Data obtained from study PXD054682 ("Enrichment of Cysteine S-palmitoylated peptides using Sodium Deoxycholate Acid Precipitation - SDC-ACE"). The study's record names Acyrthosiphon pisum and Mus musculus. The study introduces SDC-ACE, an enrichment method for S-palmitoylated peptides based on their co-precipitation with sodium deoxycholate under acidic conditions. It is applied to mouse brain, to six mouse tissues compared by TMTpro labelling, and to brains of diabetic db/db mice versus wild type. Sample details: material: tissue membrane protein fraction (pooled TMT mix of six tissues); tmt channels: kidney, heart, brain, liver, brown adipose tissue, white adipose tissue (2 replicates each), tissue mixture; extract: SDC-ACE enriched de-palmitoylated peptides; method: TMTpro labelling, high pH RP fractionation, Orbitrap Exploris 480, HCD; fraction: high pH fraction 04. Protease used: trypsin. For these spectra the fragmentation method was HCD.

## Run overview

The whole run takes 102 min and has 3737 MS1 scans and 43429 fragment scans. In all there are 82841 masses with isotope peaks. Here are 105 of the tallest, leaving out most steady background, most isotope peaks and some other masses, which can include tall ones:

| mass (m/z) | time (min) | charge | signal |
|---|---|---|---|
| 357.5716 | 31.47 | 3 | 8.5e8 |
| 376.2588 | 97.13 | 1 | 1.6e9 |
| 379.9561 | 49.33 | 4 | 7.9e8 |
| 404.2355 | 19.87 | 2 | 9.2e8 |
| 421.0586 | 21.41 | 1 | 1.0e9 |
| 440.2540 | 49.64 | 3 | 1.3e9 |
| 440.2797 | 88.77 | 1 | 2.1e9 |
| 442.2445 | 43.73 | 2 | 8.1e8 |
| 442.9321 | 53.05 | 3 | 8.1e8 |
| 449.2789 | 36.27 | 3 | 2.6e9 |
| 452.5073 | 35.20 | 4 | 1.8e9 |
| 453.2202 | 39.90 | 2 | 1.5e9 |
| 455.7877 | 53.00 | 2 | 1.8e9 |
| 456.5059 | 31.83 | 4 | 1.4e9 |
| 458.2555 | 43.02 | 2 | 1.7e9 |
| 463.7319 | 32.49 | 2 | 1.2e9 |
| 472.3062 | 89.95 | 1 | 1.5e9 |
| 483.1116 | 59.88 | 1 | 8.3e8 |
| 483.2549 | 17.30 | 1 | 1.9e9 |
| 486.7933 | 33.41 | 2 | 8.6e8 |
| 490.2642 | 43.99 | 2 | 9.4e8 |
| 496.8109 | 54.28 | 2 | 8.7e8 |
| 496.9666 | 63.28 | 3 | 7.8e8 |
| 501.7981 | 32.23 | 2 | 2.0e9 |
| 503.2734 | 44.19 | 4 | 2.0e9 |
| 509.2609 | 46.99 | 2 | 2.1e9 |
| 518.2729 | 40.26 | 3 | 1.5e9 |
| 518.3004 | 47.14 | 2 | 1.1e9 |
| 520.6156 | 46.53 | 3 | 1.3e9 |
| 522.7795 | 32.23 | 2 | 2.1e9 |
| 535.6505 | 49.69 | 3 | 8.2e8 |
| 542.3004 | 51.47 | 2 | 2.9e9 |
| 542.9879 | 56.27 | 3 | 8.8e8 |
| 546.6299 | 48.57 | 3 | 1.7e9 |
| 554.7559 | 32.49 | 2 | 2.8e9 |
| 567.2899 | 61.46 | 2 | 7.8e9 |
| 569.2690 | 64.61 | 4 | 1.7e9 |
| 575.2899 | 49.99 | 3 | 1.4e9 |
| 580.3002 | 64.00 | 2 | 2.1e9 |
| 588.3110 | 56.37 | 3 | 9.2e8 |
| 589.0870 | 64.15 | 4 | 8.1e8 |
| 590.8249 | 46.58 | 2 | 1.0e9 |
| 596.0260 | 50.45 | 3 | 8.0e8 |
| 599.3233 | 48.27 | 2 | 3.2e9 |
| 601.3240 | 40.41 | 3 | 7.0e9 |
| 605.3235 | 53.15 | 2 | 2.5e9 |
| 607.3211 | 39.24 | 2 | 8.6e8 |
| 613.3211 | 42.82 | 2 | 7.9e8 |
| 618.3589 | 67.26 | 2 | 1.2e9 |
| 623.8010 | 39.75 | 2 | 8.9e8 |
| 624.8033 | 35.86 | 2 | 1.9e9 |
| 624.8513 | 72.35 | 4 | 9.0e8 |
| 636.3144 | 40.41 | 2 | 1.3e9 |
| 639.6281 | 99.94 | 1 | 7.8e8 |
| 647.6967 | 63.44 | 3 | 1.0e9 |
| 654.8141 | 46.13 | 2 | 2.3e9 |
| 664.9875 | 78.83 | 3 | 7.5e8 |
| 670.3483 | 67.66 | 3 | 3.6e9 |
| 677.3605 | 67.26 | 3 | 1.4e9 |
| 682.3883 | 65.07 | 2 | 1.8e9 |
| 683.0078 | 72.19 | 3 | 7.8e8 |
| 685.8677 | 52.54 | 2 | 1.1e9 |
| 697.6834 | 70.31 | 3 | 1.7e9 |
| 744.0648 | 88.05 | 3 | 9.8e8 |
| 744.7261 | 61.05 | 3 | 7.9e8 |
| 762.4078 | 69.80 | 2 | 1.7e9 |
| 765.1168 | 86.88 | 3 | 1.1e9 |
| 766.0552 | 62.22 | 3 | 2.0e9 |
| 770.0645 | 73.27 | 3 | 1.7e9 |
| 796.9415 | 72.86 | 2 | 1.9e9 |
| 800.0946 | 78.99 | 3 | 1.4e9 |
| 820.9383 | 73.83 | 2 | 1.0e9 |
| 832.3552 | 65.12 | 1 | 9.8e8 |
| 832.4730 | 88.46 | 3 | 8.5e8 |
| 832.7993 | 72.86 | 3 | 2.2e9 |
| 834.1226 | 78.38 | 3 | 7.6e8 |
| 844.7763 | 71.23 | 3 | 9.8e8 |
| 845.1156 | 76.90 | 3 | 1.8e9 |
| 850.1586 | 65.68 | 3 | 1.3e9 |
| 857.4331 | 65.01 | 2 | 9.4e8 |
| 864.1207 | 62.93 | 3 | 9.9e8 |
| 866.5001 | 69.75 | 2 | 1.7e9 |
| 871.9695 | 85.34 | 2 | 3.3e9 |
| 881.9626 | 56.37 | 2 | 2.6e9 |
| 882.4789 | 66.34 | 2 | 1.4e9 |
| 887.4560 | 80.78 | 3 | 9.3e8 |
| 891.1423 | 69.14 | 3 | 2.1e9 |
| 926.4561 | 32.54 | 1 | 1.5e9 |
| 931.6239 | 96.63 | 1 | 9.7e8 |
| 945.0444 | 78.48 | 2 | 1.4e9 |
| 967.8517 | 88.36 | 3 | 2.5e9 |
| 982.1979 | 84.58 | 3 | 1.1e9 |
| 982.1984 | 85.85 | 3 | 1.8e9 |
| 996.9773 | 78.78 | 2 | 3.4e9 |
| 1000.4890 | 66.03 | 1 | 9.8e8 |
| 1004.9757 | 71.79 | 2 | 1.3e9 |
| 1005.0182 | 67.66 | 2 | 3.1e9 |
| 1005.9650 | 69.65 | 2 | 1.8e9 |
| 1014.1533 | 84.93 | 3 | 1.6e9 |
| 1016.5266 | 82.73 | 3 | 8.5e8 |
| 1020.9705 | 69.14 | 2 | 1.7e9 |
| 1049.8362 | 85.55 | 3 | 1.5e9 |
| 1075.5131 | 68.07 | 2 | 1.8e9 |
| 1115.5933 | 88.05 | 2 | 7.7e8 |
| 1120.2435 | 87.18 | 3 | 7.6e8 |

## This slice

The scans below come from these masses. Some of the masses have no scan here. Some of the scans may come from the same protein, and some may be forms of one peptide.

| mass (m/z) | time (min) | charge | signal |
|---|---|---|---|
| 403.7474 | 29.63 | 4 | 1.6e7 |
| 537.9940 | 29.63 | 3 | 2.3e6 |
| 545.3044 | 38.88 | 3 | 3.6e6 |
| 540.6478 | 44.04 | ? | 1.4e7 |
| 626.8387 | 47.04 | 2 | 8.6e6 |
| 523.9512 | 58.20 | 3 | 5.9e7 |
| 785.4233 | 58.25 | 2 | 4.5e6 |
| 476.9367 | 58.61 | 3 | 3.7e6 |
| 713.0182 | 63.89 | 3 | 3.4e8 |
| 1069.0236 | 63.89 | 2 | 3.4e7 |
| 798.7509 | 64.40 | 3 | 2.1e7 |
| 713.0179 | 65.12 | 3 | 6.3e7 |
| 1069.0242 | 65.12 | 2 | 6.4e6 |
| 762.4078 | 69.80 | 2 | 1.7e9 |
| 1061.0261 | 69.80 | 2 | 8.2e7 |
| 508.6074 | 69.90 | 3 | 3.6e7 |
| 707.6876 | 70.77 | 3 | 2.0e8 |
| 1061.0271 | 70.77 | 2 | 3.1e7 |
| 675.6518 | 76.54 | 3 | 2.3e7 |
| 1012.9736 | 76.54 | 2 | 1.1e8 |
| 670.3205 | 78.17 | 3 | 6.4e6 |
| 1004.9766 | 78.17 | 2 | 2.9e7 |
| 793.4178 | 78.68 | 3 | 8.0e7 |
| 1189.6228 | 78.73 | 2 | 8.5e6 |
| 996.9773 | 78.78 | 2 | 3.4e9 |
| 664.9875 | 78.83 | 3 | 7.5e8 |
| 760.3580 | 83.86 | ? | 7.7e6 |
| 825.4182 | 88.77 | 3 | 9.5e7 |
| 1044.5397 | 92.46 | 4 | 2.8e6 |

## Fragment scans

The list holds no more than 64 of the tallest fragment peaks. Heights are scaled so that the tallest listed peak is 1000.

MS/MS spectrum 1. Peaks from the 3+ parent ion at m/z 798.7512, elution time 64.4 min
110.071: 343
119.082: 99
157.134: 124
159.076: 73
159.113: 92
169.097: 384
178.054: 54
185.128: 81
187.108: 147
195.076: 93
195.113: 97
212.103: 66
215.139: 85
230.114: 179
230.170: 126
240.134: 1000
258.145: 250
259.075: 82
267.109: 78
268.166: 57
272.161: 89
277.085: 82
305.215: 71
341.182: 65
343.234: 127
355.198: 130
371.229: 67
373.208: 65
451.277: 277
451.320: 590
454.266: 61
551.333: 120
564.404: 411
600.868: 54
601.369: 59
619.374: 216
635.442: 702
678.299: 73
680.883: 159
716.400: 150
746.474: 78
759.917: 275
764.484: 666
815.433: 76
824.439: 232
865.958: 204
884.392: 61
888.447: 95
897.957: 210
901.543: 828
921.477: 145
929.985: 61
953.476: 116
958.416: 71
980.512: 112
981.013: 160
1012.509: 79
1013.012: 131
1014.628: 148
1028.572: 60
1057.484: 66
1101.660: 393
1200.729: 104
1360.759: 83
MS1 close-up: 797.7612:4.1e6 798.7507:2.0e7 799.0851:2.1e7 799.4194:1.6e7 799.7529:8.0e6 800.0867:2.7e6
Best candidate: VSALTQM(+15.99)ESAC(+57.02)VSIHEALK(+304.21) (secure)
Annotation: H immonium (110.071); int. AL-CO (157.134); int. SA (159.076); a2 (159.113); b2-H2O (169.097); int. AL (185.128); b2 (187.108); int. TQ-H2O (212.103); int. LT (215.139); int. TQ (230.114); b3-H2O (240.134); b3 (258.145); int. M(+15.99)E-H2O (259.075); int. HE (267.109); int. SAL (272.161); int. M(+15.99)E (277.085); cleaved tag (305.215); a4 (343.234); b4 (371.229); int. SALT (373.208); y5++ (451.277); y1 (451.320); b5-H2O (454.266); y7++ (551.333); y2 (564.404); y8++ (600.868); y8++ iso1 (601.369); y3 (635.442); y9++ (680.883); y10++ (716.400); y4-H2O (746.474); y11++ (759.917); y4 (764.484); y12-H2O++ (815.433); y12++ (824.439); y13-CH4SO++ (865.958); y13++ (897.957); y5 (901.543); y14-NH3++ (953.476); y15-CH4SO++ (980.512); y15-CH4SO++ iso1 (981.013); y15++ (1012.509); y15++ iso1 (1013.012); y6 (1014.628); y7 (1101.660); y8 (1200.729); y9 (1360.759)

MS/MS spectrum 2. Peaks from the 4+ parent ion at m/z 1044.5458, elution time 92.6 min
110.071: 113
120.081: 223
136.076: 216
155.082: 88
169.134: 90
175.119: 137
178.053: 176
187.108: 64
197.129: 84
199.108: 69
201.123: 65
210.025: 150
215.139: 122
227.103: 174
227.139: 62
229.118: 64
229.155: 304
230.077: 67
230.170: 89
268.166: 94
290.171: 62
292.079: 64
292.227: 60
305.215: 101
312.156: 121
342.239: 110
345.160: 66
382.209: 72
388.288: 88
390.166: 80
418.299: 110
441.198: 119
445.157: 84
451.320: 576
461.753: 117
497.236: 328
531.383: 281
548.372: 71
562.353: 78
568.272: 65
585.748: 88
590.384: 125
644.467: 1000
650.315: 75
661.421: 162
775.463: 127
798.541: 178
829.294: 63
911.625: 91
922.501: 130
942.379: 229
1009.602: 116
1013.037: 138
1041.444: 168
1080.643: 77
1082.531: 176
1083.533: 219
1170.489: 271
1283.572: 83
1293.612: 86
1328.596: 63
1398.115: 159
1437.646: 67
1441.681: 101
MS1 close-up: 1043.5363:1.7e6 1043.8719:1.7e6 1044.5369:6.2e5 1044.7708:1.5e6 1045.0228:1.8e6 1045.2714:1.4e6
Best candidate: none found

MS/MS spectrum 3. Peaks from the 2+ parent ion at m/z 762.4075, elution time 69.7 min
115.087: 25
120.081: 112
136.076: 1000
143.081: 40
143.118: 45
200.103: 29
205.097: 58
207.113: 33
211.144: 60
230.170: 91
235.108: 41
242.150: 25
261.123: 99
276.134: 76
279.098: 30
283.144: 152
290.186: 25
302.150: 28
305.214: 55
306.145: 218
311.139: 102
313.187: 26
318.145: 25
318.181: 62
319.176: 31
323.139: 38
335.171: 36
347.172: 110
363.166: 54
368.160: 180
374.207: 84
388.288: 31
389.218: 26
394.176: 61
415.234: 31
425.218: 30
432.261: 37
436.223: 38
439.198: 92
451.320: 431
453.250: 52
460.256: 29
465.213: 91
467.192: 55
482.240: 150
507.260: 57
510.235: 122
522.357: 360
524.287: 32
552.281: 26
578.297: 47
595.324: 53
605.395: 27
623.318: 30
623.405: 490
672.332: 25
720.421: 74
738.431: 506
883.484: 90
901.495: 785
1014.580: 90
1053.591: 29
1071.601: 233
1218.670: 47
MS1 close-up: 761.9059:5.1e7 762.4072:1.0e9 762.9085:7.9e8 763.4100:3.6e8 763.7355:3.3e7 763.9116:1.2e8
Best candidate: AAYFGIYDTAK(+304.21) (secure)
Annotation: a2 (115.087); F immonium (120.081); Y immonium (136.076); b2 (143.081); int. FG (205.097); int. AY-CO (207.113); int. AY (235.108); int. YD (279.098); int. YF-CO (283.144); cleaved tag (305.214); b3 (306.145); int. YF (311.139); int. FGI (318.181); int. YFG (368.160); int. AYFG (439.198); y1 (451.320); a5 (482.240); b5 (510.235); y2 (522.357); a6 (595.324); y3-H2O (605.395); b6 (623.318); y3 (623.405); y4-H2O (720.421); y4 (738.431); y5-H2O (883.484); y5 (901.495); y6 (1014.580); y7-H2O (1053.591); y7 (1071.601); y8 (1218.670)

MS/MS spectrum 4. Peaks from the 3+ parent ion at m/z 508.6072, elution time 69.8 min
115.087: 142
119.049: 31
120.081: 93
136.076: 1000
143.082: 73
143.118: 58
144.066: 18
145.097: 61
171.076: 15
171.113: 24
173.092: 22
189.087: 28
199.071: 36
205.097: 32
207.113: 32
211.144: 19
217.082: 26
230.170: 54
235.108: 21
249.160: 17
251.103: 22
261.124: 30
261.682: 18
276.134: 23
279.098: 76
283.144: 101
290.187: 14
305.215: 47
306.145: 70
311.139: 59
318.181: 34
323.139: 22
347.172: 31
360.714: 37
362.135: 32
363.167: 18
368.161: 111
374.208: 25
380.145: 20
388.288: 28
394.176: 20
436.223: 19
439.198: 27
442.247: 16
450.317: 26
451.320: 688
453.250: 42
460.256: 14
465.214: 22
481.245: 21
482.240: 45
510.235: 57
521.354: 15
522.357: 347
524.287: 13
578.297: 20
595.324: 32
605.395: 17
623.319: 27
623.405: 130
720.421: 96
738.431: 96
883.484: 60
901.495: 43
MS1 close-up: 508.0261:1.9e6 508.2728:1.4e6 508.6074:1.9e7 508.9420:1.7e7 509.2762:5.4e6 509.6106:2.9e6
Same neutral mass as scan 3, at another charge and at about the same time. Recurring here: scan 3's b3, b5, b6, y1, y2, y3, y4 and y5.
Best candidate: AAYFGIYDTAK(+304.21) (secure)
Annotation: a2 (115.087); F immonium (120.081); Y immonium (136.076); b2 (143.082); int. GI-CO (143.118); int. TA-CO (145.097); int. GI (171.113); int. TA (173.092); int. DT-CO (189.087); int. DT-H2O (199.071); int. FG (205.097); int. AY-CO (207.113); int. DT (217.082); int. AY (235.108); int. YD-CO (251.103); y2++ (261.682); int. YD (279.098); int. YF-CO (283.144); cleaved tag (305.215); b3 (306.145); int. YF (311.139); int. FGI (318.181); y4-H2O++ (360.714); int. YDT-H2O (362.135); int. YFG (368.161); int. YDT (380.145); int. AYFG (439.198); y5-H2O++ (442.247); y1 (451.320); int. YFGI (481.245); a5 (482.240); b5 (510.235); y2 (522.357); a6 (595.324); y3-H2O (605.395); b6 (623.319); y3 (623.405); y4-H2O (720.421); y4 (738.431); y5-H2O (883.484); y5 (901.495)

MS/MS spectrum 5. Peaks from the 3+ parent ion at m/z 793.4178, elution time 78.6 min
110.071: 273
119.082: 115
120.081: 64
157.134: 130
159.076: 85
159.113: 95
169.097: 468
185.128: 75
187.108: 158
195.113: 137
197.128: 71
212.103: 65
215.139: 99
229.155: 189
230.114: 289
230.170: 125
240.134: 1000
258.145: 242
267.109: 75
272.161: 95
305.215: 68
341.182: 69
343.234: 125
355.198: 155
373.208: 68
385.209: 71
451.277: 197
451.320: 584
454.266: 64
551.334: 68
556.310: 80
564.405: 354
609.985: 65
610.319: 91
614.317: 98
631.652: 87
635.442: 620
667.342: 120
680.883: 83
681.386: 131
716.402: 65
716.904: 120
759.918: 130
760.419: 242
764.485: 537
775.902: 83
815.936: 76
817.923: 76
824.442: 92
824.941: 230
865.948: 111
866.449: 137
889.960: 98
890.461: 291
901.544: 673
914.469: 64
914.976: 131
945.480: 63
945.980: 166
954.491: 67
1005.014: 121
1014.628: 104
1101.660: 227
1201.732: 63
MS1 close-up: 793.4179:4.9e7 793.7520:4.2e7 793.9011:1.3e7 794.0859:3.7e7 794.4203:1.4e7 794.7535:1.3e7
Against scan 1, this peptide measures about 16.00 Da lighter. Shared peaks include that scan's y5++, y6, y7, y7++, y9++, y10++, y11++ and y12++. Shifted by that mass, divided by the ion's charge: scan 1's y13++ to 889.960.
Best candidate: VSALTQMESAC(+57.02)VSIHEALK(+304.21) (secure)
Annotation: H immonium (110.071); int. AL-CO (157.134); int. SA (159.076); a2 (159.113); b2-H2O (169.097); int. AL (185.128); b2 (187.108); int. LT-H2O (197.128); int. TQ-H2O (212.103); int. LT (215.139); int. TQ (230.114); b3-H2O (240.134); b3 (258.145); int. HE (267.109); int. SAL (272.161); cleaved tag (305.215); int. SALT (373.208); y5++ (451.277); y1 (451.320); b5-H2O (454.266); y7++ (551.334); y2 (564.405); y3 (635.442); y9++ (680.883); y9++ iso1 (681.386); y10++ (716.402); y11++ (759.918); y4 (764.485); y12++ (824.442); y13++ (889.960); y5 (901.544); y14-NH3++ (945.480); y6 (1014.628); y7 (1101.660)

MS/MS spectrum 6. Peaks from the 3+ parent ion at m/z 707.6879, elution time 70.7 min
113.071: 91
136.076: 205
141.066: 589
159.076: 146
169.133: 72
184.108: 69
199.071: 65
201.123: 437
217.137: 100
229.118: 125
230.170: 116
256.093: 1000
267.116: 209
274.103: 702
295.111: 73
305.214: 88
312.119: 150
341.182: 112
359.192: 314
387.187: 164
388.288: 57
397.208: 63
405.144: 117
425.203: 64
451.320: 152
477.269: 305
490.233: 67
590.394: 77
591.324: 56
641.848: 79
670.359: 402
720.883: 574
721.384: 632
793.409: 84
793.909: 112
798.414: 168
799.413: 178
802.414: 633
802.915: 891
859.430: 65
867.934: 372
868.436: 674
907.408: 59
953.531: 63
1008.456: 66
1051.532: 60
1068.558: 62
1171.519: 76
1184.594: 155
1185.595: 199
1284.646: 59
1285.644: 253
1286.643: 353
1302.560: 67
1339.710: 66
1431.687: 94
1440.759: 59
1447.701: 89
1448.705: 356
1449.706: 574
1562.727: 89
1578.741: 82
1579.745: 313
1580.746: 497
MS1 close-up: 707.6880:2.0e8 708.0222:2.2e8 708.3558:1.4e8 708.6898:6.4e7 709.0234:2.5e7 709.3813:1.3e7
Best candidate: GTDIMYTGTLDC(+57.02)WRK(+304.21) (secure)
Annotation: Y immonium (136.076); b2-H2O (141.066); b2 (159.076); int. DI-CO (201.123); int. DI (229.118); b3-H2O (256.093); int. MY-CO (267.116); b3 (274.103); int. MY (295.111); cleaved tag (305.214); a4 (359.192); b4 (387.187); y1 (451.320); y4++ (477.269); y2-NH3 (590.394); y6++ (591.324); y7++ (641.848); y8++ (670.359); y9++ (720.883); y9++ iso1 (721.384); y10-H2O++ (793.409); y10-H2O++ iso1 (793.909); y10++ (802.414); y10++ iso1 (802.915); y11++ (867.934); y11++ iso1 (868.436); y4 (953.531); y5-NH3 (1051.532); y5 (1068.558); y8 (1339.710); y9 (1440.759)

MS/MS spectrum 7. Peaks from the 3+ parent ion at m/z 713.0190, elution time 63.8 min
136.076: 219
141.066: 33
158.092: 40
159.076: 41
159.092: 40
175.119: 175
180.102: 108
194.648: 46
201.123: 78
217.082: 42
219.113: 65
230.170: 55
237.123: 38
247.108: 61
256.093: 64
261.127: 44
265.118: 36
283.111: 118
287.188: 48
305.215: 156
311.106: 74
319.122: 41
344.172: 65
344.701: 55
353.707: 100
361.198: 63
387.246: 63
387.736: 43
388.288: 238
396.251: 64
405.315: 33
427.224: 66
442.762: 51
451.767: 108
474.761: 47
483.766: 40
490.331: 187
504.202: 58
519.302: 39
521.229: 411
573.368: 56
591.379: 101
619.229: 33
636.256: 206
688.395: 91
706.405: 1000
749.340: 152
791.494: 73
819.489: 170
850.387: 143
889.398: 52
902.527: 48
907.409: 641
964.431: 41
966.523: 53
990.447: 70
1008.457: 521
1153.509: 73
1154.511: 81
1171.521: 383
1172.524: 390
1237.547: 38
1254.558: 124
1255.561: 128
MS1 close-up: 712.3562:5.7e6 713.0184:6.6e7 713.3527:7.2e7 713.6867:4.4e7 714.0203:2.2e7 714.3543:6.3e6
Best candidate: K(+304.21)GTDIM(+15.99)YTGTLDC(+57.02)WR (favoured) / (+304.21)-KGTDIM(+15.99)YTGTLDC(+57.02)WR (outside chance)
Annotation (best match): Y immonium (136.076); int. GT-H2O (141.066); y1-NH3 (158.092); int. GT (159.076); W immonium (159.092); y1 (175.119); int. TD (217.082); int. YT-CO (237.123); int. YT-H2O (247.108); int. IM(+15.99) (261.127); int. YT (265.118); int. M(+15.99)Y-CO (283.111); b3-H2O++ (287.188); cleaved tag (305.215); int. M(+15.99)Y (311.106); y2-NH3 (344.172); b4-H2O++ (344.701); b4++ (353.707); y2 (361.198); a1 (405.315); b6-H2O++ (474.761); b6++ (483.766); b2 (490.331); y3-NH3 (504.202); y3 (521.229); b3-H2O (573.368); b3 (591.379); y4-NH3 (619.229); y4 (636.256); b4-H2O (688.395); b4 (706.405); y5 (749.340); a5 (791.494); b5 (819.489); y6 (850.387); y7-H2O (889.398); b6-CH4SO (902.527); y7 (907.409); b6 (966.523); y8-H2O (990.447); y8 (1008.457); y9-H2O (1153.509); y9-H2O iso1 (1154.511); y9 (1171.521); y9 iso1 (1172.524); y10-CH4SO (1254.558); y10-CH4SO iso1 (1255.561)

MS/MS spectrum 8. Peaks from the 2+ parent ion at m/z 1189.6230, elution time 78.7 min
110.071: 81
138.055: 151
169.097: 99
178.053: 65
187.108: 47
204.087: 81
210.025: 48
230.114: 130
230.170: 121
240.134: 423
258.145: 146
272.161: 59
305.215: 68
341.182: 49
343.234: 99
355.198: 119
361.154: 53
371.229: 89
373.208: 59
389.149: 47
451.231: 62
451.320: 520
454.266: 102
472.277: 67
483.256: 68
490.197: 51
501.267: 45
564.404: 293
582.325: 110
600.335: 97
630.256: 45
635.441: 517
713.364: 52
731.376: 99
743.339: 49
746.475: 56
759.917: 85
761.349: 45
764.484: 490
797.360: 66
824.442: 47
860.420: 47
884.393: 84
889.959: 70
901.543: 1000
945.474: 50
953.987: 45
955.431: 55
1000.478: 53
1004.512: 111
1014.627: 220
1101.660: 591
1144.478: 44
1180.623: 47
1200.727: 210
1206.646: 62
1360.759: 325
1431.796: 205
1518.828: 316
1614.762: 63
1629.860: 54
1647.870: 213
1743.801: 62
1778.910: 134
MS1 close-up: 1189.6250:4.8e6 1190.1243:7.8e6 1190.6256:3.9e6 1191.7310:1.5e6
The same neutral mass as scan 5, in a different charge state and at about the same time. Recurring here: scan 5's y3, y4, y5, y6, y7, y11++, y12++ and y13++.
Best candidate: VSALTQMESAC(+57.02)VSIHEALK(+304.21) (secure)
Annotation: H immonium (110.071); b2-H2O (169.097); b2 (187.108); int. TQ (230.114); b3-H2O (240.134); b3 (258.145); int. SAL (272.161); cleaved tag (305.215); a4 (343.234); int. TQM (361.154); b4 (371.229); int. SALT (373.208); int. QME (389.149); int. IHEA (451.231); y1 (451.320); b5-H2O (454.266); b5 (472.277); int. TQME (490.197); y2 (564.404); b6-H2O (582.325); b6 (600.335); y3 (635.441); b7-H2O (713.364); b7 (731.376); y4-H2O (746.475); y11++ (759.917); y4 (764.484); y12++ (824.442); b8 (860.420); y13++ (889.959); y5 (901.543); y14-NH3++ (945.474); y14++ (953.987); b10-H2O (1000.478); y15++ (1004.512); y6 (1014.627); y7 (1101.660); prec-H2O++ (1180.623); y8 (1200.727); y9 (1360.759); y10 (1431.796); y11 (1518.828); b15 (1614.762); y12-H2O (1629.860); y12 (1647.870); b16 (1743.801); y13 (1778.910)

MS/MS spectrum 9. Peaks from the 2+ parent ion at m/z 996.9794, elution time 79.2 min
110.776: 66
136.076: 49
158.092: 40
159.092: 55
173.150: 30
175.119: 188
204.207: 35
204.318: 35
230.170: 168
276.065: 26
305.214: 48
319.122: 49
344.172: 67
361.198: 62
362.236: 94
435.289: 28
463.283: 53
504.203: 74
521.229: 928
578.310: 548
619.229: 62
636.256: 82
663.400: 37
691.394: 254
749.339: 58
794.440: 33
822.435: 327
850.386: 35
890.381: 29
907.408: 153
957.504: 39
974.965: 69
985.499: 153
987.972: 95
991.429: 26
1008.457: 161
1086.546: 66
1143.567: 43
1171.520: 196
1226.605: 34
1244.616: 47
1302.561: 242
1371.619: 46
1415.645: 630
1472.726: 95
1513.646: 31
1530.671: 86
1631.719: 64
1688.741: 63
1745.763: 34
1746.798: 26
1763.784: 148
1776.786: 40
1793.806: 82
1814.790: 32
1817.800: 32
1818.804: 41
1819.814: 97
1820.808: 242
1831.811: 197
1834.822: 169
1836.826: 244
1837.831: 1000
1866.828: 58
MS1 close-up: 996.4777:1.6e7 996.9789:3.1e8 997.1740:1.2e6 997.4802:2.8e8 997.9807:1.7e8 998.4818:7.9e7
Best candidate: (+304.21)-GTDIMYTGTLDC(+57.02)WR (secure)
Annotation: Y immonium (136.076); y1-NH3 (158.092); W immonium (159.092); y1 (175.119); int. DC(+57.02) (276.065); cleaved tag (305.214); y2-NH3 (344.172); y2 (361.198); b1 (362.236); a2 (435.289); b2 (463.283); y3-NH3 (504.203); y3 (521.229); b3 (578.310); y4-NH3 (619.229); y4 (636.256); a4 (663.400); b4 (691.394); y5 (749.339); a5 (794.440); b5 (822.435); y6 (850.386); y7-NH3 (890.381); y7 (907.408); a6 (957.504); b6 (985.499); prec-H2O++ (987.972); y8-NH3 (991.429); y8 (1008.457); b7 (1086.546); b8 (1143.567); y9 (1171.520); b9-H2O (1226.605); b9 (1244.616); y10 (1302.561); y11 (1415.645); b11 (1472.726); y12-NH3 (1513.646); y12 (1530.671); y13 (1631.719)

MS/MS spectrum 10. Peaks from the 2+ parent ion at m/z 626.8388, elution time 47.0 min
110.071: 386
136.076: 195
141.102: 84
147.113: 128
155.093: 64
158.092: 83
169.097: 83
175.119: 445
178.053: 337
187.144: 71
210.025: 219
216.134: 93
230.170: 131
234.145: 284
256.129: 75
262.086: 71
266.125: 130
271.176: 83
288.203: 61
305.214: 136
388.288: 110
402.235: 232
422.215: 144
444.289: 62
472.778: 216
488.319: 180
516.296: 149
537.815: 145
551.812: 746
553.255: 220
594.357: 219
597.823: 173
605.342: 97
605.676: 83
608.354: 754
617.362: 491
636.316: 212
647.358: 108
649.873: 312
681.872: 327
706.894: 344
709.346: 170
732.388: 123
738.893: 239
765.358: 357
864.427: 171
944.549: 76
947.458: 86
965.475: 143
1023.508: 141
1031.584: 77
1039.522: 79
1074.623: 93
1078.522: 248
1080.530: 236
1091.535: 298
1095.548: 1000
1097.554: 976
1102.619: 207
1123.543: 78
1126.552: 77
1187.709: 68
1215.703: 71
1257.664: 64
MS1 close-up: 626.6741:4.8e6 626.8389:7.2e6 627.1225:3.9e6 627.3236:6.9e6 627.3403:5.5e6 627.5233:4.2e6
Best candidate: (+304.21)-SEDEVTLR (secure)
Annotation: y1-NH3 (158.092); y1 (175.119); y2-NH3 (271.176); y2 (288.203); cleaved tag (305.214); y7-H2O++ (422.215); y4 (488.319); y5 (617.362); b3 (636.316); y6 (732.388); b4 (765.358); b5 (864.427); b6-H2O (947.458); b6 (965.475)

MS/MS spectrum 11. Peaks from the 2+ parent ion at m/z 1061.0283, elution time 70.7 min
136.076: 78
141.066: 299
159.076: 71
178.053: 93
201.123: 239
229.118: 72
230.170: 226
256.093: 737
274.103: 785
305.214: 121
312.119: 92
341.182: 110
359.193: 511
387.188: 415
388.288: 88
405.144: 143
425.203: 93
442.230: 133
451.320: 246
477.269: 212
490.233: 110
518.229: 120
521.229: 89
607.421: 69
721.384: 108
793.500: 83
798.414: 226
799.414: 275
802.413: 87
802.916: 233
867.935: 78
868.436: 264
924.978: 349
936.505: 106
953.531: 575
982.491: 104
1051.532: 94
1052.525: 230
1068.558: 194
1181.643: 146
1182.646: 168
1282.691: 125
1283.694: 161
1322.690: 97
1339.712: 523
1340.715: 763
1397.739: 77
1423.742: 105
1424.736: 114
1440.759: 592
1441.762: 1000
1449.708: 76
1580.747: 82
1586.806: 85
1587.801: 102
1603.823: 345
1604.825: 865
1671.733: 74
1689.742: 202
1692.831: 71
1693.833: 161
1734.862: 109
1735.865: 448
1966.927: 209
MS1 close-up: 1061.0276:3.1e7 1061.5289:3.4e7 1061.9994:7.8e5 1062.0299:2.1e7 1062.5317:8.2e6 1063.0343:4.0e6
The same neutral mass as scan 6, in a different charge state and at about the same time. Recurring here: that scan's b4, y1, y4, y5, y8, y9, y10++ and y11++.
Best candidate: GTDIMYTGTLDC(+57.02)WRK(+304.21) (secure)
Annotation: Y immonium (136.076); b2-H2O (141.066); b2 (159.076); int. DI-CO (201.123); int. DI (229.118); b3-H2O (256.093); b3 (274.103); cleaved tag (305.214); a4 (359.193); b4 (387.188); y1 (451.320); a5 (490.233); b5 (518.229); y2 (607.421); y3 (793.500); y10++ (802.413); y11++ (867.935); y4-NH3 (936.505); y4 (953.531); y5-NH3 (1051.532); y5 (1068.558); y6 (1181.643); y6 iso1 (1182.646); y7 (1282.691); y7 iso1 (1283.694); y8-NH3 (1322.690); y8 (1339.712); y8 iso1 (1340.715); y9-NH3 (1423.742); y9-NH3 iso1 (1424.736); y9 (1440.759); y9 iso1 (1441.762); y10-NH3 (1586.806); y10-NH3 iso1 (1587.801); y10 (1603.823); y11 (1734.862)

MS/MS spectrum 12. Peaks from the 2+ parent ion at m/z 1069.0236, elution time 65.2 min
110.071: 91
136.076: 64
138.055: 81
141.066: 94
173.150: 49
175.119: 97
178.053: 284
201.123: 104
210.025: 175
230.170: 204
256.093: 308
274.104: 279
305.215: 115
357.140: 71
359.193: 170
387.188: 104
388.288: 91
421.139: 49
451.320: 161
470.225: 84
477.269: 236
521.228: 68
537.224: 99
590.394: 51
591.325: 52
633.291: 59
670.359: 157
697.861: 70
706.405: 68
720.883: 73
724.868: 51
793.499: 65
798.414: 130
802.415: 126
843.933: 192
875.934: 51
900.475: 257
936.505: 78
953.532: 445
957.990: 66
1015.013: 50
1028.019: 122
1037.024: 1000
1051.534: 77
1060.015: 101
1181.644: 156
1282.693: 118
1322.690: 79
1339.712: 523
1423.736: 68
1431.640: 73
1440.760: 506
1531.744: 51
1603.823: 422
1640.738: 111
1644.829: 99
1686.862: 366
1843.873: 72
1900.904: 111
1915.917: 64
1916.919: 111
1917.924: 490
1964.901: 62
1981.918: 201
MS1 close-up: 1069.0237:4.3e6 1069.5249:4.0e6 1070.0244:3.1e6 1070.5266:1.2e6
Compared with scan 11, the neutral mass is about 15.99 Da heavier. Shared peaks include scan 11's y3, y4, y6, y7, y8, y9, y10 and y10++. Shifted by that mass, divided by the ion's charge: that scan's y11++ to 875.934.
Best candidate: GTDIM(+15.99)YTGTLDC(+57.02)WRK(+304.21) (secure)
Annotation: Y immonium (136.076); b2-H2O (141.066); b3-H2O (256.093); b3 (274.104); cleaved tag (305.215); a4 (359.193); b4 (387.188); y1 (451.320); b5-CH4SO (470.225); y2-NH3 (590.394); b6-CH4SO (633.291); y8++ (670.359); y9++ (720.883); y3 (793.499); y10++ (802.415); y11-CH4SO++ (843.933); y11++ (875.934); y4-NH3 (936.505); y4 (953.532); prec-CH4SO++ (1037.024); y5-NH3 (1051.534); prec-H2O++ (1060.015); y6 (1181.644); y7 (1282.693); y8-NH3 (1322.690); y8 (1339.712); y9-NH3 (1423.736); y9 (1440.760); y10 (1603.823); y11-CH4SO (1686.862)

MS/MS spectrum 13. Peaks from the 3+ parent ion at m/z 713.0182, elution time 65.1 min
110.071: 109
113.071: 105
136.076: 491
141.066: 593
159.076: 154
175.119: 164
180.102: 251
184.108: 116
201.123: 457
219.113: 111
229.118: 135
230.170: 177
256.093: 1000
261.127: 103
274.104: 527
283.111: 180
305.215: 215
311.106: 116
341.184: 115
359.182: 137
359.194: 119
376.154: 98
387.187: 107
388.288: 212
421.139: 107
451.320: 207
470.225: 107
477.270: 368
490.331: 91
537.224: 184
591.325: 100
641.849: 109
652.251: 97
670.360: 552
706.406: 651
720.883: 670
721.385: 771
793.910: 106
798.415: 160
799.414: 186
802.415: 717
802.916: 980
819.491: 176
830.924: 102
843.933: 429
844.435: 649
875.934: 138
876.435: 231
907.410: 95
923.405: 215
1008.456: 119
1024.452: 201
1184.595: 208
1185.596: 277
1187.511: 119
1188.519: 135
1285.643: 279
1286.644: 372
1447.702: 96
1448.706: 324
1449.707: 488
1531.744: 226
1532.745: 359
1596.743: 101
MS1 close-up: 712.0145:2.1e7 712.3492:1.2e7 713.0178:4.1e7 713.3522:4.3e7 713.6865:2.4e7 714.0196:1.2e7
Same neutral mass as scan 12, at another charge and at about the same time. Shared peaks include scan 12's b3, b4, y1, y8++, y9++, y10++ and y11++.
Best candidate: GTDIM(+15.99)YTGTLDC(+57.02)WRK(+304.21) (secure)
Annotation: Y immonium (136.076); b2-H2O (141.066); b2 (159.076); b3-H2O (256.093); b3 (274.104); cleaved tag (305.215); a4 (359.194); int. DIM(+15.99) (376.154); b4 (387.187); y1 (451.320); b5-CH4SO (470.225); y4++ (477.270); y6++ (591.325); y7++ (641.849); y8++ (670.360); y9++ (720.883); y9++ iso1 (721.385); y10++ (802.415); y10++ iso1 (802.916); y11-CH4SO++ (843.933); y11-CH4SO++ iso1 (844.435); y11++ (875.934); y11++ iso1 (876.435)

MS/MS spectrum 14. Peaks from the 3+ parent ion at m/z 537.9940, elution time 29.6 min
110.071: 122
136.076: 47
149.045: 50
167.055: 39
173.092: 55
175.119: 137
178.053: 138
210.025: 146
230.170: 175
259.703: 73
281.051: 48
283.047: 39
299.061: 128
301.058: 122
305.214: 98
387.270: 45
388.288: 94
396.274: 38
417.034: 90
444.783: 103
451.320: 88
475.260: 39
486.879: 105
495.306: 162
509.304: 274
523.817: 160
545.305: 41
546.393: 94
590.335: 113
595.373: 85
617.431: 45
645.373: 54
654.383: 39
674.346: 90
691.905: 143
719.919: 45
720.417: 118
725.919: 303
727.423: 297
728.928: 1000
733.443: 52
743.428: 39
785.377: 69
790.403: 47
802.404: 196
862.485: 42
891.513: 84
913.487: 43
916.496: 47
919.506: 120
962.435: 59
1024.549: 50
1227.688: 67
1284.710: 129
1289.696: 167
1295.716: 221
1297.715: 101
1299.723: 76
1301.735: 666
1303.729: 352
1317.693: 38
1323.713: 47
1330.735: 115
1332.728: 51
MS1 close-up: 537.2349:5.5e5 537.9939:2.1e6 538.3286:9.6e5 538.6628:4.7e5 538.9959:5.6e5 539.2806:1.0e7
Best candidate: K(+304.21)IARDEGSK(+304.21) (probable) / (+304.21)-KIARDEGSK(+304.21) (outside chance)
Annotation (best match): cleaved tag (305.214); b4++ (387.270); b5++ (444.783); y1 (451.320); b6++ (509.304); b2 (546.393); y8++ (590.335); y3 (595.373); b3 (617.431)

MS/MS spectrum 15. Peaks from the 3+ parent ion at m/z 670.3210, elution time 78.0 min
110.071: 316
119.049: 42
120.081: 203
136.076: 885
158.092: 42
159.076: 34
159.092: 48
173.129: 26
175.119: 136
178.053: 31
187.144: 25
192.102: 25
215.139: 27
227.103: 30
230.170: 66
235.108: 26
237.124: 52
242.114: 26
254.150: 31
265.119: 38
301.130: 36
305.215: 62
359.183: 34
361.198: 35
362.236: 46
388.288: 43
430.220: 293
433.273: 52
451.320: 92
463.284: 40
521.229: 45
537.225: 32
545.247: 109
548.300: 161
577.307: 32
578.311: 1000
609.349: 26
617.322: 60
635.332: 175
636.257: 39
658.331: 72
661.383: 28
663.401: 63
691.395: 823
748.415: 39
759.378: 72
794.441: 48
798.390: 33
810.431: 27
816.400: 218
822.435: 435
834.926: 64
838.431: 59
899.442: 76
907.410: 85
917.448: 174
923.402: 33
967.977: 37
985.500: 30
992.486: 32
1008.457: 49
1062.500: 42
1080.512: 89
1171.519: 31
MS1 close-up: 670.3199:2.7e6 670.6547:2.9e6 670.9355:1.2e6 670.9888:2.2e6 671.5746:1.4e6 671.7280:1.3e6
Relative to scan 9, the neutral mass is about 16.00 Da heavier. Shared peaks include scan 9's b4, y1, y2, y3, y4, y7, y8 and y9. Moved by the same mass: that scan's b5 to 838.431.
Best candidate: (+304.21)-GTDIM(+15.99)YTGTLDC(+57.02)WR (secure)
Annotation: Y immonium (136.076); y1-NH3 (158.092); int. TG (159.076); W immonium (159.092); y1 (175.119); int. TL-CO (187.144); int. TL (215.139); int. YT-CO (237.124); int. YT (265.119); cleaved tag (305.215); y2 (361.198); b1 (362.236); b2 (463.284); y3 (521.229); b3 (578.311); y4 (636.257); a4 (663.401); b4 (691.395); a5 (810.431); b5 (838.431); y7 (907.410); y8 (1008.457); y9 (1171.519)

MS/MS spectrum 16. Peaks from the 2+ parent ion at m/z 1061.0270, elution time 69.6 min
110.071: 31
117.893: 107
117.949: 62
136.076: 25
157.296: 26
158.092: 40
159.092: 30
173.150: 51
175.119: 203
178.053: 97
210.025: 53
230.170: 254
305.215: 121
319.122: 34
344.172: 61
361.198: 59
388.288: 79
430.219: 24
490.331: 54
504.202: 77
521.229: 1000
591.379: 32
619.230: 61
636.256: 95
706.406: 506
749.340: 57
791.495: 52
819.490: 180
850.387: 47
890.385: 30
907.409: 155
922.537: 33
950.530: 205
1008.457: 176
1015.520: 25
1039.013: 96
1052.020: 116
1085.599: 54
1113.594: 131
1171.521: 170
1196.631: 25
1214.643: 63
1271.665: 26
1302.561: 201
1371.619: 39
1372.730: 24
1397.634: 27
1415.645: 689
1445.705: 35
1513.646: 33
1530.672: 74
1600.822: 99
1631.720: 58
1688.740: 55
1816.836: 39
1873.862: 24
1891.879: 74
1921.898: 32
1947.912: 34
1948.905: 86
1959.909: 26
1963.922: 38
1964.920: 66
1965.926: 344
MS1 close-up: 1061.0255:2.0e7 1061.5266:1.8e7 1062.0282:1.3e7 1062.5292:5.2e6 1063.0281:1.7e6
Compared with scan 9, the neutral mass is about 128.10 Da heavier. Recurring here: scan 9's y6, y7, y8, y9, y10, y11, y12 and y13. Moved by the same mass: scan 9's b1 to 490.331 (b2 here), b2 to 591.379 (b3 here), b3 to 706.406 (b4 here), b4 to 819.490 (b5 here), b5 to 950.530 (b6 here).
Best candidate: K(+304.21)GTDIMYTGTLDC(+57.02)WR (probable)
Annotation: Y immonium (136.076); y1-NH3 (158.092); W immonium (159.092); y1 (175.119); cleaved tag (305.215); y2-NH3 (344.172); y2 (361.198); b2 (490.331); y3-NH3 (504.202); y3 (521.229); b3 (591.379); y4-NH3 (619.230); y4 (636.256); b4 (706.406); y5 (749.340); a5 (791.495); b5 (819.490); y6 (850.387); y7-NH3 (890.385); y7 (907.409); a6 (922.537); b6 (950.530); y8 (1008.457); prec-H2O++ (1052.020); a7 (1085.599); b7 (1113.594); y9 (1171.521); b8-H2O (1196.631); b8 (1214.643); b9 (1271.665); y10 (1302.561); y11-H2O (1397.634); y11 (1415.645); y12-NH3 (1513.646); y12 (1530.672); b12 (1600.822); y13 (1631.720); y14 (1688.740)

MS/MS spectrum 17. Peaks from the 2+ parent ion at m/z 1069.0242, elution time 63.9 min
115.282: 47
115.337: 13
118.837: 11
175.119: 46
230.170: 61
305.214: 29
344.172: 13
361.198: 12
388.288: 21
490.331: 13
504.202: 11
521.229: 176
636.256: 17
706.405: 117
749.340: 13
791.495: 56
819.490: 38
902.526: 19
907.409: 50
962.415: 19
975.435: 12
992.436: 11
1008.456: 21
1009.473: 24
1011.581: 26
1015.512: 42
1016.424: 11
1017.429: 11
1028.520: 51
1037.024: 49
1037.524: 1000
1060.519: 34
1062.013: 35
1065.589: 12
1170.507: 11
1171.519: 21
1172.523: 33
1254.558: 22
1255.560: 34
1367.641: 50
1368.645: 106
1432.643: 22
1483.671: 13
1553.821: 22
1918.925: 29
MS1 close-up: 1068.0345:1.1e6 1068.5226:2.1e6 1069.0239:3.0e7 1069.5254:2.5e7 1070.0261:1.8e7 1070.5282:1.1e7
Against scan 16, the neutral mass is about 15.99 Da heavier. Recurring here: scan 16's y1, y2, y3, y4, y5, y7, y8 and y9.
Best candidate: (+304.21)-KGTDIM(+15.99)YTGTLDC(+57.02)WR (favoured) / K(+304.21)GTDIM(+15.99)YTGTLDC(+57.02)WR (outside chance)
Annotation (best match): y1 (175.119); cleaved tag (305.214); y2-NH3 (344.172); y2 (361.198); b2 (490.331); y3-NH3 (504.202); y3 (521.229); y4 (636.256); b4 (706.405); y5 (749.340); a5 (791.495); b5 (819.490); b6-CH4SO (902.526); y7 (907.409); y8 (1008.456); prec-CH4SO++ (1037.024); prec-NH3++ (1060.519); b7-CH4SO (1065.589); y9 (1171.519); y10-CH4SO (1254.558); y11-CH4SO (1367.641)

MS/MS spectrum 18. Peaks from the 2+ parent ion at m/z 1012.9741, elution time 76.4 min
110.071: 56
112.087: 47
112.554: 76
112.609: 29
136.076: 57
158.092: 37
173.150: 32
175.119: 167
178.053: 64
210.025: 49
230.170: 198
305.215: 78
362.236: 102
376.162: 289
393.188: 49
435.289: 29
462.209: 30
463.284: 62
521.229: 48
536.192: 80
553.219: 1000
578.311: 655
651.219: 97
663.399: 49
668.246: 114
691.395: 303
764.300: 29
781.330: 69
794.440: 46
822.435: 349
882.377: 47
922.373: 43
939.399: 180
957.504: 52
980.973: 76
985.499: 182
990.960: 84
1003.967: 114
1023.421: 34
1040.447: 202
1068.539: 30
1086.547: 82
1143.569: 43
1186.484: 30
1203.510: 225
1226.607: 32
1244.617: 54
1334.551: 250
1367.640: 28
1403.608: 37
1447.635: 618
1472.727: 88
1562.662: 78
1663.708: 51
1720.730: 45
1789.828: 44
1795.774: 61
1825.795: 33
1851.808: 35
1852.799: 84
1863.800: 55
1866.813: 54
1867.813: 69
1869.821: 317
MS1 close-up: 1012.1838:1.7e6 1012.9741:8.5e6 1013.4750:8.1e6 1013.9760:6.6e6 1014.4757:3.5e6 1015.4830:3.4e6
Compared with scan 9, the neutral mass is about 31.99 Da heavier. The peaks in common include scan 9's b4, b5, b6, b7, b8, b9, b11 and y1. Shifted by that mass: scan 9's y2 to 393.188, y3 to 553.219, y4 to 668.246, y5 to 781.330, y6 to 882.377.
Best candidate: (+304.21)-GTDIMYTGTLDC(+57.02)W(+31.99)R (probable)
Annotation: R-NH3 immonium (112.087); Y immonium (136.076); y1-NH3 (158.092); y1 (175.119); cleaved tag (305.215); b1 (362.236); y2-NH3 (376.162); y2 (393.188); a2 (435.289); b2 (463.284); y3-NH3 (536.192); y3 (553.219); b3 (578.311); y4-NH3 (651.219); a4 (663.399); y4 (668.246); b4 (691.395); y5-NH3 (764.300); y5 (781.330); a5 (794.440); b5 (822.435); y6 (882.377); y7-NH3 (922.373); y7 (939.399); a6 (957.504); b6 (985.499); prec-H2O++ (1003.967); y8-NH3 (1023.421); y8 (1040.447); b7-H2O (1068.539); b7 (1086.547); b8 (1143.569); y9-NH3 (1186.484); y9 (1203.510); b9-H2O (1226.607); b9 (1244.617); y10 (1334.551); y11 (1447.635); b11 (1472.727); y12 (1562.662); y13 (1663.708)

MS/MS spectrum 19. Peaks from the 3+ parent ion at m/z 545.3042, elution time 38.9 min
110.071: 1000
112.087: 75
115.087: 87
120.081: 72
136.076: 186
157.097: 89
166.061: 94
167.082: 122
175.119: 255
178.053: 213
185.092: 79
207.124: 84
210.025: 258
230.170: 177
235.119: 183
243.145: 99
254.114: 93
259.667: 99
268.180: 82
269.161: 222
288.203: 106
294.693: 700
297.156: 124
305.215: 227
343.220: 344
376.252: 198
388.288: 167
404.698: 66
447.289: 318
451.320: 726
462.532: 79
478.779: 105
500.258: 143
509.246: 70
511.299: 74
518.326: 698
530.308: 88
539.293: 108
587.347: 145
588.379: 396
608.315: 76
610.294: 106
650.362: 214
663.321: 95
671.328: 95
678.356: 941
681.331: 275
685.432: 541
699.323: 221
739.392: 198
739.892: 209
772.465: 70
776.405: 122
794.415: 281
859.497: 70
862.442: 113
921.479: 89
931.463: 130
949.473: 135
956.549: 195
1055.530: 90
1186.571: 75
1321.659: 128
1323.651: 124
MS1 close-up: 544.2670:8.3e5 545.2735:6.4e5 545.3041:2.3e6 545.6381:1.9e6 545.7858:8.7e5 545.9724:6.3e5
Best candidate: (+304.21)-AAAC(+57.02)PSSPHK(+304.21) (secure)
Annotation: H immonium (110.071); int. PS-CO (157.097); int. PS-H2O (167.082); int. PS (185.092); int. PH-CO (207.124); int. PH (235.119); y2++ (294.693); cleaved tag (305.215); y3++ (343.220); b1 (376.252); b2 (447.289); y1 (451.320); y6++ (478.779); b3 (518.326); y2 (588.379); a4 (650.362); b4 (678.356); y3 (685.432); y4 (772.465); y5 (859.497); b6 (862.442); a7 (921.479); b7-H2O (931.463); b7 (949.473); y6 (956.549)

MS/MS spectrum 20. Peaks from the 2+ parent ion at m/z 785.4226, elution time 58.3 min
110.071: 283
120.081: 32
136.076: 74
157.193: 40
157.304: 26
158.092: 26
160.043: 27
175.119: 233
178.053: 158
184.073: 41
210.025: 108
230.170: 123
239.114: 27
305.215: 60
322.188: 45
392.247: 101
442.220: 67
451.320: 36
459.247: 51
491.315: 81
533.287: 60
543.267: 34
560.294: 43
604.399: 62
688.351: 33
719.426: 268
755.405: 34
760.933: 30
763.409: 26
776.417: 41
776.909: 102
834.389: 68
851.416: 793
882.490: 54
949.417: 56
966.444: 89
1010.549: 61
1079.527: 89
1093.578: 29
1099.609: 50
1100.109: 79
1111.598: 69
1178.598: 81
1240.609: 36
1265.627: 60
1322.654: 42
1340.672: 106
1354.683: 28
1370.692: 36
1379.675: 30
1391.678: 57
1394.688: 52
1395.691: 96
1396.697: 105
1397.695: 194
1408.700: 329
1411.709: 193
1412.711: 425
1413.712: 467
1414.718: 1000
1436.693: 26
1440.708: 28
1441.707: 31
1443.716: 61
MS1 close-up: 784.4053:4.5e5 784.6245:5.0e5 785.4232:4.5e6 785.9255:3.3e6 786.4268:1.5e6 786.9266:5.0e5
Best candidate: (+304.21)-SVIDYQTHFR (secure)
Annotation: H immonium (110.071); F immonium (120.081); Y immonium (136.076); y1-NH3 (158.092); y1 (175.119); int. TH (239.114); cleaved tag (305.215); y2 (322.188); b1 (392.247); y3-NH3 (442.220); y3 (459.247); b2 (491.315); y4-NH3 (543.267); y4 (560.294); b3 (604.399); y5 (688.351); b4 (719.426); prec-H2O++ (776.417); prec-NH3++ (776.909); y6-NH3 (834.389); y6 (851.416); b5 (882.490); y7-NH3 (949.417); y7 (966.444); b6 (1010.549); y8 (1079.527); b7-H2O (1093.578); b7 (1111.598); y9 (1178.598)

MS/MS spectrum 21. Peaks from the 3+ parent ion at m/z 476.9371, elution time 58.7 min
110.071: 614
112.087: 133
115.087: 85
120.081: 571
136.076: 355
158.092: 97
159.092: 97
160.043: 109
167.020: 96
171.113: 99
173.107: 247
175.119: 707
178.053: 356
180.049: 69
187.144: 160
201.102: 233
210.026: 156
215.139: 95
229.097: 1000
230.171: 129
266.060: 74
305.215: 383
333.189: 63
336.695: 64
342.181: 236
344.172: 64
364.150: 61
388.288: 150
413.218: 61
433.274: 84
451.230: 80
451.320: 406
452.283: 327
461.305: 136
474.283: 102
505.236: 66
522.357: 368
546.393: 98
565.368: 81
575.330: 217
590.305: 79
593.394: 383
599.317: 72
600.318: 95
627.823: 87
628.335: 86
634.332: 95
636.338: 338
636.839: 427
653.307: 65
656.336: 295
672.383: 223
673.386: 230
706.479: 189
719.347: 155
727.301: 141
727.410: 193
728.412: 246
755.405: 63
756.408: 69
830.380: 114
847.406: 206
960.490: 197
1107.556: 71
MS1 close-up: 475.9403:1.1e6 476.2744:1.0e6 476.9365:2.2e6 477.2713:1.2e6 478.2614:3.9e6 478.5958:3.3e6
Best candidate: (+304.21)-FIQERFER (uncertain)
Annotation: R-NH3 immonium (112.087); F immonium (120.081); y1-NH3 (158.092); y1 (175.119); cleaved tag (305.215); y3 (451.230); b1 (452.283); b2 (565.368); y4-NH3 (590.305); y5-NH3 (719.347); y6-NH3 (847.406); y7-NH3 (960.490)

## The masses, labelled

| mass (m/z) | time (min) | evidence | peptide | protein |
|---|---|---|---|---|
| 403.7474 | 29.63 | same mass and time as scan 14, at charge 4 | K(+304.21)IARDEGSK(+304.21) (site uncertain) | Slc25a5 |
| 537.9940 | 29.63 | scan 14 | K(+304.21)IARDEGSK(+304.21) (site uncertain) | Slc25a5 |
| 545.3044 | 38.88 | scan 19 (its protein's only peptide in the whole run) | (+304.21)-AAAC(+57.02)PSSPHK(+304.21) | Srgap3 (rests on one peptide) |
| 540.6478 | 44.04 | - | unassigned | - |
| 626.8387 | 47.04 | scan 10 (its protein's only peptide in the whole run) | (+304.21)-SEDEVTLR | H2-T23 (rests on one peptide) |
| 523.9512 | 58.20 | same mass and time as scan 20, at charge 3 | (+304.21)-SVIDYQTHFR | Tmed7 |
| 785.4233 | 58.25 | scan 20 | (+304.21)-SVIDYQTHFR | Tmed7 |
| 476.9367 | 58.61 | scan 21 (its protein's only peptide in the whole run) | (+304.21)-FIQERFER (uncertain) | Bop1, if the peptide is right (rests on one peptide) |
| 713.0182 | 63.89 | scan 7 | K(+304.21)GTDIM(+15.99)YTGTLDC(+57.02)WR (site uncertain) | Slc25a5 |
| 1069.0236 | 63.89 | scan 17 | (+304.21)-KGTDIM(+15.99)YTGTLDC(+57.02)WR (site uncertain) | Slc25a5 |
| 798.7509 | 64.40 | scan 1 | VSALTQM(+15.99)ESAC(+57.02)VSIHEALK(+304.21) | Tmed7 |
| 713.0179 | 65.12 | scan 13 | GTDIM(+15.99)YTGTLDC(+57.02)WRK(+304.21) | Slc25a5 |
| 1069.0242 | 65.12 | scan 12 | GTDIM(+15.99)YTGTLDC(+57.02)WRK(+304.21) | Slc25a5 |
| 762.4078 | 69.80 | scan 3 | AAYFGIYDTAK(+304.21) | Slc25a5 |
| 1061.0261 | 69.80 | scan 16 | K(+304.21)GTDIMYTGTLDC(+57.02)WR | Slc25a5 |
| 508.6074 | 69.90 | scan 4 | AAYFGIYDTAK(+304.21) | Slc25a5 |
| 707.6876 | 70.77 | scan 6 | GTDIMYTGTLDC(+57.02)WRK(+304.21) | Slc25a5 |
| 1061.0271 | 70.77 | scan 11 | GTDIMYTGTLDC(+57.02)WRK(+304.21) | Slc25a5 |
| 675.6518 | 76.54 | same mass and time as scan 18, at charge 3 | (+304.21)-GTDIMYTGTLDC(+57.02)W(+31.99)R | Slc25a5 |
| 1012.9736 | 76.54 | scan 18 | (+304.21)-GTDIMYTGTLDC(+57.02)W(+31.99)R | Slc25a5 |
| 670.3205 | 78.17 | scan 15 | (+304.21)-GTDIM(+15.99)YTGTLDC(+57.02)WR | Slc25a5 |
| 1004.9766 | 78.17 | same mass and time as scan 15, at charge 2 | (+304.21)-GTDIM(+15.99)YTGTLDC(+57.02)WR | Slc25a5 |
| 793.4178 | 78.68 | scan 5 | VSALTQMESAC(+57.02)VSIHEALK(+304.21) | Tmed7 |
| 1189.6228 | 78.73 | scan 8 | VSALTQMESAC(+57.02)VSIHEALK(+304.21) | Tmed7 |
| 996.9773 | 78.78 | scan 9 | (+304.21)-GTDIMYTGTLDC(+57.02)WR | Slc25a5 |
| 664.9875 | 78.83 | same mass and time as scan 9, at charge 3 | (+304.21)-GTDIMYTGTLDC(+57.02)WR | Slc25a5 |
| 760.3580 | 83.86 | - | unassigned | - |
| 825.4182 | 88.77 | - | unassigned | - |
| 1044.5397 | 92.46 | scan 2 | unassigned | - |

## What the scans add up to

- Scans 1, 5, 8 and 20: 2 peptides of Transmembrane emp24 domain-containing protein 7 (Tmed7, D3YZZ5). These scans cover residues 141-169 of its 224 residues.
- Scans 3, 4, 6, 7, 9, 11, 12, 13, 14, 15, 16, 17 and 18: 5 peptides of ADP/ATP translocase 2 (Slc25a5, P51881). These scans cover residues 189-199 and 245-268 of its 298 residues.